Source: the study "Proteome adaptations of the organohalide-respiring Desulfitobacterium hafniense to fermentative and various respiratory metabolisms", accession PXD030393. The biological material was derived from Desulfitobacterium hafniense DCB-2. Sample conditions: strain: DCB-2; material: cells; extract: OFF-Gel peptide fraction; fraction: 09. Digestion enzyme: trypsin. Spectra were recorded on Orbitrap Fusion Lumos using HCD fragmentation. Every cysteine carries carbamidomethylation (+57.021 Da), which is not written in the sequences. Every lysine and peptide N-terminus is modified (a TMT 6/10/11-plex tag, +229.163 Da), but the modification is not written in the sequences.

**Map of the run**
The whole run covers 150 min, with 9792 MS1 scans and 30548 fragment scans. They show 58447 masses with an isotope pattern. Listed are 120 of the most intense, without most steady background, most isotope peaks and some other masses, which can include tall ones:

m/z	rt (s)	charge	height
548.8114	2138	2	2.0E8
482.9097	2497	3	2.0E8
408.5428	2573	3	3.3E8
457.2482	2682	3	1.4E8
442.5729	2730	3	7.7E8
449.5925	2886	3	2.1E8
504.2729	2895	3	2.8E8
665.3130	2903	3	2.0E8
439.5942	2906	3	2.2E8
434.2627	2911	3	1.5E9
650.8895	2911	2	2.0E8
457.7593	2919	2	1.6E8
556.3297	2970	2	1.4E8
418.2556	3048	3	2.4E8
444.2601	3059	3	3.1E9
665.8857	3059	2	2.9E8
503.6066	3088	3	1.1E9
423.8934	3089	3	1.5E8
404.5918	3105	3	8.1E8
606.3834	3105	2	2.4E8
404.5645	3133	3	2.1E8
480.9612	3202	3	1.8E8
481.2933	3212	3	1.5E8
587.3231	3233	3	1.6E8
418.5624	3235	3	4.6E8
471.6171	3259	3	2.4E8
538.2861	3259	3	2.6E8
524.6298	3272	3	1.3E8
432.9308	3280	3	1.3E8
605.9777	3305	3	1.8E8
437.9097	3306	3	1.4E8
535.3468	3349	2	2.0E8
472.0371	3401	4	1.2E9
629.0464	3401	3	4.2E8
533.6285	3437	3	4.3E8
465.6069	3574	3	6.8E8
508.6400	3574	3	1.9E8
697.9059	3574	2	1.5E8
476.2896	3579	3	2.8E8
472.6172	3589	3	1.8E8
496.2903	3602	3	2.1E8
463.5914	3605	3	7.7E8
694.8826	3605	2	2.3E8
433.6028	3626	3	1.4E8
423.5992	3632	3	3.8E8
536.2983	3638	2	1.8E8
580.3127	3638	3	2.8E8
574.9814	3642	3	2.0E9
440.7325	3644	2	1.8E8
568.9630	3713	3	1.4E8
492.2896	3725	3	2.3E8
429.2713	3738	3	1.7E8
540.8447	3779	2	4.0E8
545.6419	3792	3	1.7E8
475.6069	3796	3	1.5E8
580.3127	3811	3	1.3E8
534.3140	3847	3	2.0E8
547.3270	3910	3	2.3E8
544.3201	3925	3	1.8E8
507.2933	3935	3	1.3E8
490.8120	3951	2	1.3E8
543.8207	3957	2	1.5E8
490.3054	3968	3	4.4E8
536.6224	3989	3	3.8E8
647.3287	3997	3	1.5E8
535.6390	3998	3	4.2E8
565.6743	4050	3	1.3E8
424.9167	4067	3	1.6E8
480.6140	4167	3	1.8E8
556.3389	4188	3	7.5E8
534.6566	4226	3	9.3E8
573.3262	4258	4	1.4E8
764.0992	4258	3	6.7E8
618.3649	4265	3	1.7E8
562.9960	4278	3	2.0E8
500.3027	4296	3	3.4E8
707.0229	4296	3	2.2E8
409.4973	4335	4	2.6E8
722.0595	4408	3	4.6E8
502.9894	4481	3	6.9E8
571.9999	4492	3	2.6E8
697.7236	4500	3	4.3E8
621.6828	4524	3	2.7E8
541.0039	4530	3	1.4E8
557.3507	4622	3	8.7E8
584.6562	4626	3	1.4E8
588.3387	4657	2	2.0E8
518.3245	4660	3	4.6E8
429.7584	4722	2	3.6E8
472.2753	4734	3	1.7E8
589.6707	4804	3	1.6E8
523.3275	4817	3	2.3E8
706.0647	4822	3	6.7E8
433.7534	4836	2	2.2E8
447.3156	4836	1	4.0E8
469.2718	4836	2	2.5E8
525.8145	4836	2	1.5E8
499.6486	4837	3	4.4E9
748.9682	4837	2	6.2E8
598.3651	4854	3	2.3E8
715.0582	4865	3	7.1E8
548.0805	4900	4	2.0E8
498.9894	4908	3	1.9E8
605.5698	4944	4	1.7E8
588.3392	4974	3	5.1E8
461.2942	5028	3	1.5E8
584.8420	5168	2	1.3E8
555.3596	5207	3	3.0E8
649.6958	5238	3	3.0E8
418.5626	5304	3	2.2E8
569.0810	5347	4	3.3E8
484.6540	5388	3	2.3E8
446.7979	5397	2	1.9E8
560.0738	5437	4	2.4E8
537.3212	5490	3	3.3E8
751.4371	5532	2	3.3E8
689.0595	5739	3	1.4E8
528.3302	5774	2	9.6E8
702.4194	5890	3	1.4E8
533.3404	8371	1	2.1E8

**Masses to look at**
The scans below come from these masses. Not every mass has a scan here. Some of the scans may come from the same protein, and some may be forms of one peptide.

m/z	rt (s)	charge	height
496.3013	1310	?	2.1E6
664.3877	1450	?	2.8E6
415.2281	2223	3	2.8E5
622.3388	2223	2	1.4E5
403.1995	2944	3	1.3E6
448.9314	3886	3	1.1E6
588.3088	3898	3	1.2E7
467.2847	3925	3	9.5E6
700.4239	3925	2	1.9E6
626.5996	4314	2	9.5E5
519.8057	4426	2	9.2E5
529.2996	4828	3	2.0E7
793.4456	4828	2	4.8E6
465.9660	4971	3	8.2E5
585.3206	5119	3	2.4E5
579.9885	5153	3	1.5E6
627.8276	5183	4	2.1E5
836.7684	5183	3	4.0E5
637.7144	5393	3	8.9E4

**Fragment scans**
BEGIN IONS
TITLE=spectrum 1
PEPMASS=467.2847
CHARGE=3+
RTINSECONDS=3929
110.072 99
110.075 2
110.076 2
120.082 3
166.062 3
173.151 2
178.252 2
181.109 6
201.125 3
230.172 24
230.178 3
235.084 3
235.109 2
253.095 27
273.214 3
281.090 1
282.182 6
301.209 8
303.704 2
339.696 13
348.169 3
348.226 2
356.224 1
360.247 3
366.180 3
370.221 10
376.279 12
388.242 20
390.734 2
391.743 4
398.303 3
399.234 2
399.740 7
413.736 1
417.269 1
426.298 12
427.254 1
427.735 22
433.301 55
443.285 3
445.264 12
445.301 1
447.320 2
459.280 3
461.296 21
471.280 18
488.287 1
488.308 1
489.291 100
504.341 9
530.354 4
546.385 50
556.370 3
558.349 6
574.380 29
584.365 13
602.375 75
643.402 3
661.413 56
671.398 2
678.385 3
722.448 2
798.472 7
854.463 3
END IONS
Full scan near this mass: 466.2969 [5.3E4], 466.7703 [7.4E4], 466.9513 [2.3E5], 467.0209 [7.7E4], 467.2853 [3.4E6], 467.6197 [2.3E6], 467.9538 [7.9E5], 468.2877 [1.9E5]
Fragment matches: 376.28 -> y1+ +K, 433.30 -> y2+ +G, 546.39 -> y3+ +L, 661.41 -> y4+ +D, 798.47 -> y5+ +H, 399.74 -> y5++, 301.21 -> b1+ +A, 388.24 -> b2+ +S, 489.29 -> b3+ +T, 602.38 -> b4+ +I, 370.22 -> b5++ +H, 854.46 -> b6+ +D, 427.74 -> b6++, 643.40 -> y4-H2O+, 390.73 -> y5-H2O++, 471.28 -> b3-H2O+, 584.37 -> b4-H2O+, 273.21 -> a1+, 360.25 -> a2+, 461.30 -> a3+, 574.38 -> a4+, 253.10 -> internal HD, 366.18 -> internal IHD, 110.07 -> Imm-H, 230.17 -> intact tag
Plausible peptides: {"ASTIHDLGK": "confident, 99%"}
Source protein: CRISPR-associated HD domain protein (Dhaf_2186, B8FSK9)

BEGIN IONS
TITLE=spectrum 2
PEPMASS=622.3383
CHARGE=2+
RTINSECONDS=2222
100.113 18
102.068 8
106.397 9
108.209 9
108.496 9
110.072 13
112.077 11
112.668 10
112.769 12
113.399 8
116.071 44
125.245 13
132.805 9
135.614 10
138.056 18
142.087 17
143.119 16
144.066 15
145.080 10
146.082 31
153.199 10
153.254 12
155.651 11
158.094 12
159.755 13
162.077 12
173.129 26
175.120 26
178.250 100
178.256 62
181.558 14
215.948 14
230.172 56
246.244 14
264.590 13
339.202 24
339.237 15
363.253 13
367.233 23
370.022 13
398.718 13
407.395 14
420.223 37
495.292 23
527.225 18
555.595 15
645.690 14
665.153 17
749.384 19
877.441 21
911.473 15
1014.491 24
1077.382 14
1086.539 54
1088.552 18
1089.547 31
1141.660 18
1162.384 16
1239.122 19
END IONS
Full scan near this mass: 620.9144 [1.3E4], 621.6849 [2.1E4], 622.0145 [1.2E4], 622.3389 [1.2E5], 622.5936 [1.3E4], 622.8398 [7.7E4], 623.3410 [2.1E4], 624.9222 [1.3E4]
Fragment matches: 175.12 -> y1+ +R, 420.22 -> y4+ +SSA, 749.38 -> y7+ +ISE, 877.44 -> y8+ +Q, 367.23 -> b1+ +H, 495.29 -> b2+ +Q, 911.47 -> b6+, 158.09 -> y1-NH3+, 339.20 -> b4-H2O++, 339.24 -> a1+, 110.07 -> Imm-H, 230.17 -> intact tag
Plausible peptides: {"HQISESSAR": "confident, 98%"}
Source protein: RNA polymerase, sigma-24 subunit, ECF subfamily (Dhaf_2467, B8FU81)

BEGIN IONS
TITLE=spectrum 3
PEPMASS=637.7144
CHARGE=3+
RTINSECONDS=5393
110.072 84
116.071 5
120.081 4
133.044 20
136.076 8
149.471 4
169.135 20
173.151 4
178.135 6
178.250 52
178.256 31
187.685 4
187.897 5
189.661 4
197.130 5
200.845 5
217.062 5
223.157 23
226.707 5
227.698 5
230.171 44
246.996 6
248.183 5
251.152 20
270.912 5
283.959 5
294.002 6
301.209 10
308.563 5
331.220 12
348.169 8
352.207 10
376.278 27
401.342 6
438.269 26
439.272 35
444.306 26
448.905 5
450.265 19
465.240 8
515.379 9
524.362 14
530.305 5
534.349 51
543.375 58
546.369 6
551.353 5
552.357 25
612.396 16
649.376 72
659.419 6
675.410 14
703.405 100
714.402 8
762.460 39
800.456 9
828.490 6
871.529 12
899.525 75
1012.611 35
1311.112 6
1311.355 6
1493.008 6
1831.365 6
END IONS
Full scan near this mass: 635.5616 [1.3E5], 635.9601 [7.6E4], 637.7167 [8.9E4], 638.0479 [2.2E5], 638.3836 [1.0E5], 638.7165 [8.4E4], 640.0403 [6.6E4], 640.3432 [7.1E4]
Fragment matches: 376.28 -> y1+ +K, 534.35 -> y3+ +GT, 649.38 -> y4+ +D, 762.46 -> y5+ +I, 450.27 -> y6++ +H, 331.22 -> b1+ +T, 444.31 -> b2+ +L, 543.38 -> b3+ +V, 703.41 -> b4+ +C, 800.46 -> b5+ +P, 899.53 -> b6+ +V, 1012.61 -> b7+ +I, 515.38 -> a3+, 675.41 -> a4+, 871.53 -> a6+, 169.14 -> internal PV-CO, 197.13 -> internal PV, 223.16 -> internal IH-CO, 251.15 -> internal IH, 110.07 -> Imm-H, 133.04 -> Imm-C(cam), 230.17 -> intact tag
Plausible peptides: {"TLVCPVIHIDGTK": "confident, 99%"}
Source protein: Shikimate kinase (Dhaf_2525, B8FUD8)

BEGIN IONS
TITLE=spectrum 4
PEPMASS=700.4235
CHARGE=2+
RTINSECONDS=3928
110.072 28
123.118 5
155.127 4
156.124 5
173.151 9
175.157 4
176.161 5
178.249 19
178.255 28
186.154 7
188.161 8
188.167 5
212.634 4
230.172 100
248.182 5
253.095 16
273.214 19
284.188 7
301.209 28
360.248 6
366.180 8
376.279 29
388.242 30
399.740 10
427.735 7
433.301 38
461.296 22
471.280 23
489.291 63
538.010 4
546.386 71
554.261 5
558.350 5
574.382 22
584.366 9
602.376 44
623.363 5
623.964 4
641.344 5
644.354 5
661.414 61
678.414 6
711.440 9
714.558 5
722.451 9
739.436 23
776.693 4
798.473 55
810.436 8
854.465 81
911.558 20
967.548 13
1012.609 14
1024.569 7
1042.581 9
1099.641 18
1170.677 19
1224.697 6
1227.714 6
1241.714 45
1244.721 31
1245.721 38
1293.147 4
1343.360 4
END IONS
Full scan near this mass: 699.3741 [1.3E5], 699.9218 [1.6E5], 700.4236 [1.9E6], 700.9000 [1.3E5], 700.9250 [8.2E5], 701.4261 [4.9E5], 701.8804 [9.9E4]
Same neutral mass as scan 1, in a different charge state and at about the same time. The peaks in common include that scan's b6+, b6++, y1+, y2+, y3+, y4+, y5+ and y5++.
Fragment matches: 376.28 -> y1+ +K, 433.30 -> y2+ +G, 546.39 -> y3+ +L, 661.41 -> y4+ +D, 798.47 -> y5+ +H, 399.74 -> y5++, 911.56 -> y6+ +I, 1012.61 -> y7+ +T, 1099.64 -> y8+ +S, 301.21 -> b1+ +A, 388.24 -> b2+ +S, 489.29 -> b3+ +T, 602.38 -> b4+ +I, 739.44 -> b5+ +H, 854.47 -> b6+ +D, 427.74 -> b6++, 967.55 -> b7+ +L, 1024.57 -> b8+ +G, 471.28 -> b3-H2O+, 584.37 -> b4-H2O+, 273.21 -> a1+, 360.25 -> a2+, 461.30 -> a3+, 574.38 -> a4+, 711.44 -> a5+, 253.10 -> internal HD, 366.18 -> internal IHD, 110.07 -> Imm-H, 230.17 -> intact tag
Plausible peptides: {"ASTIHDLGK": "confident, 99%"}
Source protein: CRISPR-associated HD domain protein (Dhaf_2186, B8FSK9)

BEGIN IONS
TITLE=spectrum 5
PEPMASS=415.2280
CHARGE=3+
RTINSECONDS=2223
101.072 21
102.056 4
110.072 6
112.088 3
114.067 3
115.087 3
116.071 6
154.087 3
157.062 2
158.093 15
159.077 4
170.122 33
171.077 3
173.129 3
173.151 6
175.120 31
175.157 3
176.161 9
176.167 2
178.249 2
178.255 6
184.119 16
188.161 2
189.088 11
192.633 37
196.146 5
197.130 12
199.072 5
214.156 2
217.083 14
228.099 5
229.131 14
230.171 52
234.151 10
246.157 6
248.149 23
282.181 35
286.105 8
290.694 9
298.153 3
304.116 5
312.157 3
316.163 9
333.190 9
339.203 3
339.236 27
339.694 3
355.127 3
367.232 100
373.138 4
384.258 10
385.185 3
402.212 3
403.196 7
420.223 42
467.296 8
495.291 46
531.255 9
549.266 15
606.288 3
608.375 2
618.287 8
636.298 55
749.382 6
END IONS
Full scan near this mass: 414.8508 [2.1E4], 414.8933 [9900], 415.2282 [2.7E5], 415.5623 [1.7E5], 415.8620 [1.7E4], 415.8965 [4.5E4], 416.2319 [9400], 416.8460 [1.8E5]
Same neutral mass as scan 2, at another charge and at about the same time. Shared peaks include scan 2's b1+, b2+, y1+, y4+ and y7+.
Fragment matches: 175.12 -> y1+ +R, 246.16 -> y2+ +A, 333.19 -> y3+ +S, 420.22 -> y4+ +S, 549.27 -> y5+ +E, 636.30 -> y6+ +S, 749.38 -> y7+ +I, 367.23 -> b1+ +H, 184.12 -> b1++, 495.29 -> b2+ +Q, 248.15 -> b2++, 608.38 -> b3+ +I, 158.09 -> y1-NH3+, 229.13 -> y2-NH3+, 316.16 -> y3-NH3+, 402.21 -> y4-H2O+, 403.20 -> y4-NH3+, 531.26 -> y5-H2O+, 618.29 -> y6-H2O+, 339.20 -> b4-H2O++, 339.69 -> b4-NH3++, 339.24 -> a1+, 467.30 -> a2+, 159.08 -> internal SA, 189.09 -> internal SE-CO, 199.07 -> internal SE-H2O, 217.08 -> internal SE, 286.11 -> internal SES-H2O, 304.12 -> internal SES, 101.07 -> Imm-Q, 102.06 -> Imm-E, 110.07 -> Imm-H, 112.09 -> Imm-R-NH3, 230.17 -> intact tag
Plausible peptides: {"HQISESSAR": "confident, 99%"}
Source protein: RNA polymerase, sigma-24 subunit, ECF subfamily (Dhaf_2467, B8FU81)

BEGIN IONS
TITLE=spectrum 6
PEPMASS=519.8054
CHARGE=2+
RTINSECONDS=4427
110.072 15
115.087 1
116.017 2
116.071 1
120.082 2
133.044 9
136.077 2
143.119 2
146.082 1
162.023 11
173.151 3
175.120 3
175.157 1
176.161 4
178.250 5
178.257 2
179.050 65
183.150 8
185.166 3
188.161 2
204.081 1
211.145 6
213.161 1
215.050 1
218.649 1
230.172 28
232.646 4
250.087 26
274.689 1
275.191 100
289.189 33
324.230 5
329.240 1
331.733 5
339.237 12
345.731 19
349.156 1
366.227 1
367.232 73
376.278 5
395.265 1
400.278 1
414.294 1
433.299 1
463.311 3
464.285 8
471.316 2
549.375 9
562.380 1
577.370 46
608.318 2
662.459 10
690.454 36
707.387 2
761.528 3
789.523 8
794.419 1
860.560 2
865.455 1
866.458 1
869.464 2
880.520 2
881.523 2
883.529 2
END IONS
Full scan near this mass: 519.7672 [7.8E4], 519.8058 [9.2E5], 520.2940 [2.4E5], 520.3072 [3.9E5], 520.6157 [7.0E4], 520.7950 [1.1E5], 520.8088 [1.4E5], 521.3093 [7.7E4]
Fragment matches: 179.05 -> y1+ +C, 250.09 -> y2+ +A, 349.16 -> y3+ +V, 367.23 -> b1+ +H, 464.29 -> b2+ +P, 577.37 -> b3+ +L, 690.45 -> b4+ +L, 345.73 -> b4++, 789.52 -> b5+ +V, 395.27 -> b5++, 860.56 -> b6+ +A, 339.24 -> a1+, 549.38 -> a3+, 662.46 -> a4+, 761.53 -> a5+, 183.15 -> internal PL-CO, 185.17 -> internal LV-CO, 211.15 -> internal PL, 213.16 -> internal LV, 324.23 -> internal PLL, 110.07 -> Imm-H, 133.04 -> Imm-C(cam), 230.17 -> intact tag
Plausible peptides: {"HPLLVAC": "confident, 98%"}
Source protein: Signal recognition particle protein (ffh, B8FRL7)

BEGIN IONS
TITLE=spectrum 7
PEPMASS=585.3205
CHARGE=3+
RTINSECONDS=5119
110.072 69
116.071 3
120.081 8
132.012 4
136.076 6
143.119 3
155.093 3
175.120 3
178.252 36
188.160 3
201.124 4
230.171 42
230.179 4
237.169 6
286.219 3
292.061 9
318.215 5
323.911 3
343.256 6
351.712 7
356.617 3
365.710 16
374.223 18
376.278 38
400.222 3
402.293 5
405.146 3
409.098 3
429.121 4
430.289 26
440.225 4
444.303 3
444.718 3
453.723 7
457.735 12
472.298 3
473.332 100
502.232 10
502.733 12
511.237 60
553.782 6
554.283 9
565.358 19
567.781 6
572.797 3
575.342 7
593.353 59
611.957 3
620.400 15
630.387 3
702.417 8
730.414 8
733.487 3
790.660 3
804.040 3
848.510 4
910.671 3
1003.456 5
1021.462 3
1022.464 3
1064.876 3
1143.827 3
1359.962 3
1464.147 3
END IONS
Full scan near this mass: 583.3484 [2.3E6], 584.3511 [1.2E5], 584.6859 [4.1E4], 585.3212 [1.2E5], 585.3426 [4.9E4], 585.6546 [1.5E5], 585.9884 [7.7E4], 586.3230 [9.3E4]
Fragment matches: 376.28 -> y1+ +K, 473.33 -> y2+ +P, 237.17 -> y2++, 620.40 -> y3+ +F, 733.49 -> y4+ +L, 848.51 -> y5+ +D, 343.26 -> b1+ +I, 430.29 -> b2+ +S, 593.35 -> b3+ +Y, 453.72 -> b5++ +H[Oxidation]C, 1021.46 -> b6+ +D, 511.24 -> b6++, 567.78 -> b7++ +L, 575.34 -> b3-H2O+, 444.72 -> b5-H2O++, 1003.46 -> b6-H2O+, 502.23 -> b6-H2O++, 402.29 -> a2+, 565.36 -> a3+, 429.12 -> internal H[Oxidation]CD, 110.07 -> Imm-H, 120.08 -> Imm-F, 136.08 -> Imm-Y, 230.17 -> intact tag, 502.73 -> b6-H2O++ 13C, 1022.46 -> b6+ 13C
Plausible peptides: {"ISYH[Oxidation]CDLFPK": "likely, 65%"}
Source protein: CRISPR-associated HD domain protein (Dhaf_2186, B8FSK9), if the peptide is right

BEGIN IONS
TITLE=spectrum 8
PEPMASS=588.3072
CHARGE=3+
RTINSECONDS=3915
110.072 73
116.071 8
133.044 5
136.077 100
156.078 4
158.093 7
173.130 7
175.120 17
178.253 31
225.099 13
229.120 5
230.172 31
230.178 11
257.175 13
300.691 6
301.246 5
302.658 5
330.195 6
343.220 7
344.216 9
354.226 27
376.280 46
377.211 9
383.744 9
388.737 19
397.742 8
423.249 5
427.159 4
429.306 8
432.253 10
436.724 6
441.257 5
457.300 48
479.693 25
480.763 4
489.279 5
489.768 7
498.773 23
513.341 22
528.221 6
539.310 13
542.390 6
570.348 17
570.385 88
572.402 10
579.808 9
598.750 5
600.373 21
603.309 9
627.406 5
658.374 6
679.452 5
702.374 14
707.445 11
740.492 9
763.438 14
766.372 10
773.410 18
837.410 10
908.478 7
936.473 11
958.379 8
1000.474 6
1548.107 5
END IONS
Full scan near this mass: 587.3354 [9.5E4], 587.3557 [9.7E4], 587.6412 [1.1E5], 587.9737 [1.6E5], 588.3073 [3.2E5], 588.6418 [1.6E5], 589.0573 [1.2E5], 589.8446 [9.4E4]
Fragment matches: 376.28 -> y1+ +K, 513.34 -> y2+ +H, 257.18 -> y2++, 600.37 -> y3+ +S, 300.69 -> y3++, 763.44 -> y4+ +Y, 377.21 -> b1+ +M[Oxidation], 603.31 -> b3+ +PE, 766.37 -> b4+ +Y, 837.41 -> b5+ +A, 1000.47 -> b6+ +Y, 539.31 -> b3-CH4SO+, 702.37 -> b4-CH4SO+, 773.41 -> b5-CH4SO+, 936.47 -> b6-CH4SO+, 110.07 -> Imm-H, 136.08 -> Imm-Y, 230.17 -> intact tag
Plausible peptides: {"M[Oxidation]PEYAYYSHK": "confident, 99%"}
Source protein: Reductive dehalogenase (Dhaf_0713, B8FVZ1)

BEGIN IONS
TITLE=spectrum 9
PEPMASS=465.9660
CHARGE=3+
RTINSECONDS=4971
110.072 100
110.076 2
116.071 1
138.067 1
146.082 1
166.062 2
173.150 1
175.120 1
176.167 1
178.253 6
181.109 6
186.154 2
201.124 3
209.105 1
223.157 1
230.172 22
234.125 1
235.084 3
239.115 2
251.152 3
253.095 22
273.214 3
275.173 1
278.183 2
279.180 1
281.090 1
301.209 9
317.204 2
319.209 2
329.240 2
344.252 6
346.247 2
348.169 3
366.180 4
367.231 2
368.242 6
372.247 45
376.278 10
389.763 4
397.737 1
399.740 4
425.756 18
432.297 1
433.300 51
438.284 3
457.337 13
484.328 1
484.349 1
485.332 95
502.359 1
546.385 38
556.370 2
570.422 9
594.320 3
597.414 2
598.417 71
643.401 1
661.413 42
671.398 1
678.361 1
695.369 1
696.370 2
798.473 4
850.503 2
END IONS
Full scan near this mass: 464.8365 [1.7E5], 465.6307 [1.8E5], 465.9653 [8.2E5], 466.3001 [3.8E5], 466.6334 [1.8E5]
Fragment matches: 376.28 -> y1+ +K, 433.30 -> y2+ +G, 546.39 -> y3+ +I, 661.41 -> y4+ +D, 798.47 -> y5+ +H, 399.74 -> y5++, 301.21 -> b1+ +A, 372.25 -> b2+ +A, 485.33 -> b3+ +L, 598.42 -> b4+ +L, 368.24 -> b5++ +H, 850.50 -> b6+ +D, 425.76 -> b6++, 643.40 -> y4-H2O+, 273.21 -> a1+, 344.25 -> a2+, 457.34 -> a3+, 570.42 -> a4+, 223.16 -> internal LH-CO, 251.15 -> internal LH, 253.10 -> internal HD, 366.18 -> internal LHD, 110.07 -> Imm-H, 230.17 -> intact tag
Plausible peptides: {"AALLHDIGK": "likely, 80%", "AALLHDLGK": "unlikely, 20%"}
Mass alone cannot separate the I and L versions.
Source protein: Metal dependent phosphohydrolase (Dhaf_4105, B8FTM2)

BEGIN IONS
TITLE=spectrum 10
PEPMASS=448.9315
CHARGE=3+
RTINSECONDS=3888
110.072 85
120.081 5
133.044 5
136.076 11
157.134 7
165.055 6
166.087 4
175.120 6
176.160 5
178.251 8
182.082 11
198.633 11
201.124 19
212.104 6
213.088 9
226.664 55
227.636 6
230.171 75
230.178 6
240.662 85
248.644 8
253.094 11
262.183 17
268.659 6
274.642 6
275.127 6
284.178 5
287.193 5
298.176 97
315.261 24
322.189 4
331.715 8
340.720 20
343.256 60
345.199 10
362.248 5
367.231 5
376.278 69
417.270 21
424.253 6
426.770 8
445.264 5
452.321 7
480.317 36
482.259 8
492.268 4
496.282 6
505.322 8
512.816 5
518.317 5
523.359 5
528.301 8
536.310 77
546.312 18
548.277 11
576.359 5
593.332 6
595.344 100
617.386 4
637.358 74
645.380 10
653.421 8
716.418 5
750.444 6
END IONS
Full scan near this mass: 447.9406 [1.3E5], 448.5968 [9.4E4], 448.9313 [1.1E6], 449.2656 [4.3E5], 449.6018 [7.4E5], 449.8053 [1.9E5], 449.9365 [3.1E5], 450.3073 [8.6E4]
Fragment matches: 376.28 -> y1+ +K, 536.31 -> y2+ +C, 268.66 -> y2++, 637.36 -> y3+ +T, 750.44 -> y4+ +I, 343.26 -> b1+ +I, 480.32 -> b2+ +H, 240.66 -> b2++, 595.34 -> b3+ +D, 298.18 -> b3++, 315.26 -> a1+, 452.32 -> a2+, 253.09 -> internal HD, 110.07 -> Imm-H, 133.04 -> Imm-C(cam), 230.17 -> intact tag
Plausible peptides: {"IHDITCK": "confident, 99%"}
Source protein: Uncharacterized protein (Dhaf_1215, B8G157)

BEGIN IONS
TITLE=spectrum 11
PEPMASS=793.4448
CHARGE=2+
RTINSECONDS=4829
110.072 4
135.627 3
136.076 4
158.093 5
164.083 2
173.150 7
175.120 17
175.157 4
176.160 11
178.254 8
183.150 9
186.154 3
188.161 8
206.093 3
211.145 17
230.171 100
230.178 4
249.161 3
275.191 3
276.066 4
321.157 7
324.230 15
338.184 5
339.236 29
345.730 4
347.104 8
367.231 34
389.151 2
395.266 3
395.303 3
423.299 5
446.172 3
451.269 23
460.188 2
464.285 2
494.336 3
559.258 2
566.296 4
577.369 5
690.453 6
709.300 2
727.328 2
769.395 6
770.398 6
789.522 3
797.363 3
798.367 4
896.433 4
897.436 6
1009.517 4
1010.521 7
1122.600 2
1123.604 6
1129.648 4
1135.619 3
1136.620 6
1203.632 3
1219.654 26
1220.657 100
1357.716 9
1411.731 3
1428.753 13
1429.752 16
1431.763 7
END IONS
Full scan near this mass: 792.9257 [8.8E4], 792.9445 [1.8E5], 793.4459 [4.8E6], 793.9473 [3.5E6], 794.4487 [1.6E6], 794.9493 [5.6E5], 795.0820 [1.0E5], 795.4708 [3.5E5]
Relative to scan 6, the neutral mass is about 547.28 Da heavier. Recurring here: scan 6's b1+, b2+, b3+, b4+, b5+ and b5++. Moved by the same mass: that scan's y2+ to 797.36 (y6+ here), y3+ to 896.43 (y7+ here).
Fragment matches: 175.12 -> y1+ +R, 338.18 -> y2+ +Y, 451.27 -> y3+ +I, 566.30 -> y4+ +D, 797.36 -> y6+ +AC, 896.43 -> y7+ +V, 1009.52 -> y8+ +L, 1122.60 -> y9+ +L, 1219.65 -> y10+ +P, 367.23 -> b1+ +H, 464.29 -> b2+ +P, 577.37 -> b3+ +L, 690.45 -> b4+ +L, 789.52 -> b5+ +V, 395.27 -> b5++, 1135.62 -> b8+ +ACD, 158.09 -> y1-NH3+, 321.16 -> y2-NH3+, 709.30 -> y5-NH3+, 339.24 -> a1+, 324.23 -> internal PLL, 347.10 -> internal ACD, 389.15 -> internal CDI, 423.30 -> internal PLLV, 446.17 -> internal VACD, 460.19 -> internal ACDI, 494.34 -> internal PLLVA, 110.07 -> Imm-H, 136.08 -> Imm-Y, 230.17 -> intact tag
Plausible peptides: {"HPLLVACDIYR": "confident, 99%"}
Source protein: Signal recognition particle protein (ffh, B8FRL7)

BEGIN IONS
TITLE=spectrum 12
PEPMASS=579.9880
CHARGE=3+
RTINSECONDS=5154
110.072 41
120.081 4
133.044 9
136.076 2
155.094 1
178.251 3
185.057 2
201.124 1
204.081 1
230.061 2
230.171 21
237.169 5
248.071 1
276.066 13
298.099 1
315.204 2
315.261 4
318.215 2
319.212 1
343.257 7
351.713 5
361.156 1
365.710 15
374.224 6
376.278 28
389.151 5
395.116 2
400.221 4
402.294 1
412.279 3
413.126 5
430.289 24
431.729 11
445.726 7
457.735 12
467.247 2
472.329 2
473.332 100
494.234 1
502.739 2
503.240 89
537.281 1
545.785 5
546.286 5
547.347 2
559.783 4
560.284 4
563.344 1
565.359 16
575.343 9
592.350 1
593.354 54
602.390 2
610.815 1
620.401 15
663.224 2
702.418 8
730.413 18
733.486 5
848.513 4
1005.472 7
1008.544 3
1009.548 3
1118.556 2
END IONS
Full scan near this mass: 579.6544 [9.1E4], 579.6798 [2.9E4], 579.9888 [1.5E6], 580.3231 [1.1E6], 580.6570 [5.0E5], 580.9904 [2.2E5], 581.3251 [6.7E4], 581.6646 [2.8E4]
Fragment matches: 376.28 -> y1+ +K, 473.33 -> y2+ +P, 237.17 -> y2++, 620.40 -> y3+ +F, 733.49 -> y4+ +L, 848.51 -> y5+ +D, 1008.54 -> y6+ +C, 343.26 -> b1+ +I, 430.29 -> b2+ +S, 593.35 -> b3+ +Y, 730.41 -> b4+ +H, 365.71 -> b4++, 445.73 -> b5++ +C, 1005.47 -> b6+ +D, 503.24 -> b6++, 1118.56 -> b7+ +L, 559.78 -> b7++, 602.39 -> y3-H2O+, 412.28 -> b2-H2O+, 575.34 -> b3-H2O+, 494.23 -> b6-H2O++, 315.26 -> a1+, 402.29 -> a2+, 565.36 -> a3+, 702.42 -> a4+, 248.07 -> internal CD-CO, 276.07 -> internal CD, 298.10 -> internal HC, 389.15 -> internal CDL, 413.13 -> internal HCD, 110.07 -> Imm-H, 120.08 -> Imm-F, 133.04 -> Imm-C(cam), 136.08 -> Imm-Y, 230.17 -> intact tag, 560.28 -> b7++ 13C, 1009.55 -> y6+ 13C
Plausible peptides: {"ISYHCDLFPK": "confident, 99%"}
Source protein: CRISPR-associated HD domain protein (Dhaf_2186, B8FSK9)

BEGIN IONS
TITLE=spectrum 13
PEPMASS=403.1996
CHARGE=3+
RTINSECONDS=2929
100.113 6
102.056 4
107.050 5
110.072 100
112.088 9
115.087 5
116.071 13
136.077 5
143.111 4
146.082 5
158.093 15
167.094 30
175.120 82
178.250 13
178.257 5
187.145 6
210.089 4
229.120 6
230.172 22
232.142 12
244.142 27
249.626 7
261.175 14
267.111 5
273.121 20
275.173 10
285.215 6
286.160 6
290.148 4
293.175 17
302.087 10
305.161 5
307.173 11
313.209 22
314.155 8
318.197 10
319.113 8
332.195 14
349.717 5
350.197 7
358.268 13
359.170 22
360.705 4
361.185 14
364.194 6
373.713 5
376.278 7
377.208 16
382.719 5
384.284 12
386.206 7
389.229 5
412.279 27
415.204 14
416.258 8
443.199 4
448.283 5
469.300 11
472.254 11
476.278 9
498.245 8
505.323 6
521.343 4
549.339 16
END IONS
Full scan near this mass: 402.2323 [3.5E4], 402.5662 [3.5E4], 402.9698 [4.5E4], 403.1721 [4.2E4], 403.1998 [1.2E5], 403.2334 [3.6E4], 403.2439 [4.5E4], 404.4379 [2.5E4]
Fragment matches: none
Plausible peptides: no peptide assigned

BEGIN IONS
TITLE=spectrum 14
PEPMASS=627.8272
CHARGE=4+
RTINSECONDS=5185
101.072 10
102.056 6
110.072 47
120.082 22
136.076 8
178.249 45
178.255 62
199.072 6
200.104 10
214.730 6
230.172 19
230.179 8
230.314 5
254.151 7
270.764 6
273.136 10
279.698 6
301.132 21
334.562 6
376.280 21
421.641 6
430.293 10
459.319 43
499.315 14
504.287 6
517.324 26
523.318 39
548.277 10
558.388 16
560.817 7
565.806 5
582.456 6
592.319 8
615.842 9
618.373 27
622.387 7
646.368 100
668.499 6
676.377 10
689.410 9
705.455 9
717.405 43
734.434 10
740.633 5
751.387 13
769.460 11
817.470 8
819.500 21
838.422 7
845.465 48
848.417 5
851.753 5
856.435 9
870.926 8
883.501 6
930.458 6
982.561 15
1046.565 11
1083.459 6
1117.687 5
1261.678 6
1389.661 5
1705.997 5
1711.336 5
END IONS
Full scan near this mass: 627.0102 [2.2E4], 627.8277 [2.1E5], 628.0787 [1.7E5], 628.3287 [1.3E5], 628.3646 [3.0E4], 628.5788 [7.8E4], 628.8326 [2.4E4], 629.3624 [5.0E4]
Fragment matches: 376.28 -> y1+ +K, 523.32 -> y2+ +M[Oxidation], 622.39 -> y3+ +V, 769.46 -> y4+ +F, 883.50 -> y5+ +N, 1046.57 -> y6+ +Y, 592.32 -> y7++ +H, 430.29 -> b2+ +LS, 517.32 -> b3+ +S, 646.37 -> b4+ +E, 717.41 -> b5+ +A, 845.47 -> b6+ +Q, 459.32 -> y2-CH4SO+, 558.39 -> y3-CH4SO+, 705.46 -> y4-CH4SO+, 819.50 -> y5-CH4SO+, 982.56 -> y6-CH4SO+, 499.32 -> b3-H2O+, 1261.68 -> b10-CH4SO+, 618.37 -> a4+, 689.41 -> a5+, 817.47 -> a6+, 200.10 -> internal AQ, 273.14 -> internal YH-CO, 301.13 -> internal YH, 101.07 -> Imm-Q, 102.06 -> Imm-E, 110.07 -> Imm-H, 120.08 -> Imm-F, 136.08 -> Imm-Y, 230.17 -> intact tag
Plausible peptides: {"LSSEAQVAM[Oxidation]YHYNFVM[Oxidation]K": "confident, 99%"}
Source protein: Reductive dehalogenase (Dhaf_0713, B8FVZ1)

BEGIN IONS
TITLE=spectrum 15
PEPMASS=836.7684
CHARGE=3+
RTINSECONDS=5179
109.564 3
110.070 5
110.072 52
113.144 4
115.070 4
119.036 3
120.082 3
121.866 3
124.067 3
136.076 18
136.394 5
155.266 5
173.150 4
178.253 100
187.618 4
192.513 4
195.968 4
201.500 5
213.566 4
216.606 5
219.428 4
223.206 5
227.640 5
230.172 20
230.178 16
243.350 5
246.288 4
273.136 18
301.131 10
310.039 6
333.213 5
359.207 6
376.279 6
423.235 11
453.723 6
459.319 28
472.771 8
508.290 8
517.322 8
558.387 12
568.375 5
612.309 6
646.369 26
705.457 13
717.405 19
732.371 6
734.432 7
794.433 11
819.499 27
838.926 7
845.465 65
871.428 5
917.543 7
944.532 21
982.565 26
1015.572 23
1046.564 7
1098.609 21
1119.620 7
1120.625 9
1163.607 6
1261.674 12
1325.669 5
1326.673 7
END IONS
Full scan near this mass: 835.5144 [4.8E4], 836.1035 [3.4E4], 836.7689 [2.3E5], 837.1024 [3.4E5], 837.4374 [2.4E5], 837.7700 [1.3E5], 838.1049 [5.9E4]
Same neutral mass as scan 14, at another charge and at about the same time. The peaks in common include scan 14's b3+, b4+, b5+, b6+, y1+ and y6+.
Fragment matches: 376.28 -> y1+ +K, 1046.56 -> y6+, 517.32 -> b3+ +LSS, 646.37 -> b4+ +E, 717.41 -> b5+ +A, 845.47 -> b6+ +Q, 944.53 -> b7+ +V, 1015.57 -> b8+ +A, 1325.67 -> b10+ +M[Oxidation]Y, 459.32 -> y2-CH4SO+, 558.39 -> y3-CH4SO+, 705.46 -> y4-CH4SO+, 819.50 -> y5-CH4SO+, 982.57 -> y6-CH4SO+, 1119.62 -> y7-CH4SO+, 1098.61 -> b9-CH4SO+, 1261.67 -> b10-CH4SO+, 110.07 -> Imm-H, 120.08 -> Imm-F, 136.08 -> Imm-Y, 230.17 -> intact tag, 1120.63 -> y7-CH4SO+ 13C, 1326.67 -> b10+ 13C
Plausible peptides: {"LSSEAQVAM[Oxidation]YHYNFVM[Oxidation]K": "confident, 99%"}
Source protein: Reductive dehalogenase (Dhaf_0713, B8FVZ1)

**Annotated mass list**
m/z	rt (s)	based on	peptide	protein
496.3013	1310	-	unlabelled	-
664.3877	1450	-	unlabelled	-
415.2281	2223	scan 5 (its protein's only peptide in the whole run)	HQISESSAR	RNA polymerase, sigma-24 subunit, ECF subfamily (B8FU81) (rests on one peptide)
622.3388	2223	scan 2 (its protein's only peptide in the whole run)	HQISESSAR	RNA polymerase, sigma-24 subunit, ECF subfamily (B8FU81) (rests on one peptide)
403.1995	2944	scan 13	unlabelled	-
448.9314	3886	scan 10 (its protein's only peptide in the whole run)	IHDITCK	Uncharacterized protein (B8G157) (rests on one peptide)
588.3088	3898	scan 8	M[Oxidation]PEYAYYSHK	Reductive dehalogenase (B8FVZ1)
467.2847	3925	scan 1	ASTIHDLGK	CRISPR-associated HD domain protein (B8FSK9)
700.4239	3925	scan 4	ASTIHDLGK	CRISPR-associated HD domain protein (B8FSK9)
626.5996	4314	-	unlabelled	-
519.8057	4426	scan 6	HPLLVAC	ffh
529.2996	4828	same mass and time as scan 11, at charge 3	HPLLVACDIYR	ffh
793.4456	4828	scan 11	HPLLVACDIYR	ffh
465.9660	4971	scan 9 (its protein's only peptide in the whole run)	AALLHDIGK (I or L uncertain)	Metal dependent phosphohydrolase (B8FTM2) (rests on one peptide)
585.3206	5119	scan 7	ISYH[Oxidation]CDLFPK (uncertain)	CRISPR-associated HD domain protein (B8FSK9), if the peptide is right
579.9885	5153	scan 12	ISYHCDLFPK	CRISPR-associated HD domain protein (B8FSK9)
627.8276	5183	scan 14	LSSEAQVAM[Oxidation]YHYNFVM[Oxidation]K	Reductive dehalogenase (B8FVZ1)
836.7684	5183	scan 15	LSSEAQVAM[Oxidation]YHYNFVM[Oxidation]K	Reductive dehalogenase (B8FVZ1)
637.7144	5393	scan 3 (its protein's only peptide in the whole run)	TLVCPVIHIDGTK	Shikimate kinase (B8FUD8) (rests on one peptide)

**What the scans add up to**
- Scans 1, 4 and 12: 2 peptides of CRISPR-associated HD domain protein (Dhaf_2186, B8FSK9). These scans cover residues 53-61 and 441-450 of its 729 residues. Scan 7 may belong here too.
- Scans 6 and 11: 2 peptides of Signal recognition particle protein (ffh, B8FRL7). These scans cover residues 130-140 of its 453 residues.
- Scans 8, 14 and 15: 2 peptides of Reductive dehalogenase (Dhaf_0713, B8FVZ1). These scans cover residues 115-131 and 189-198 of its 458 residues.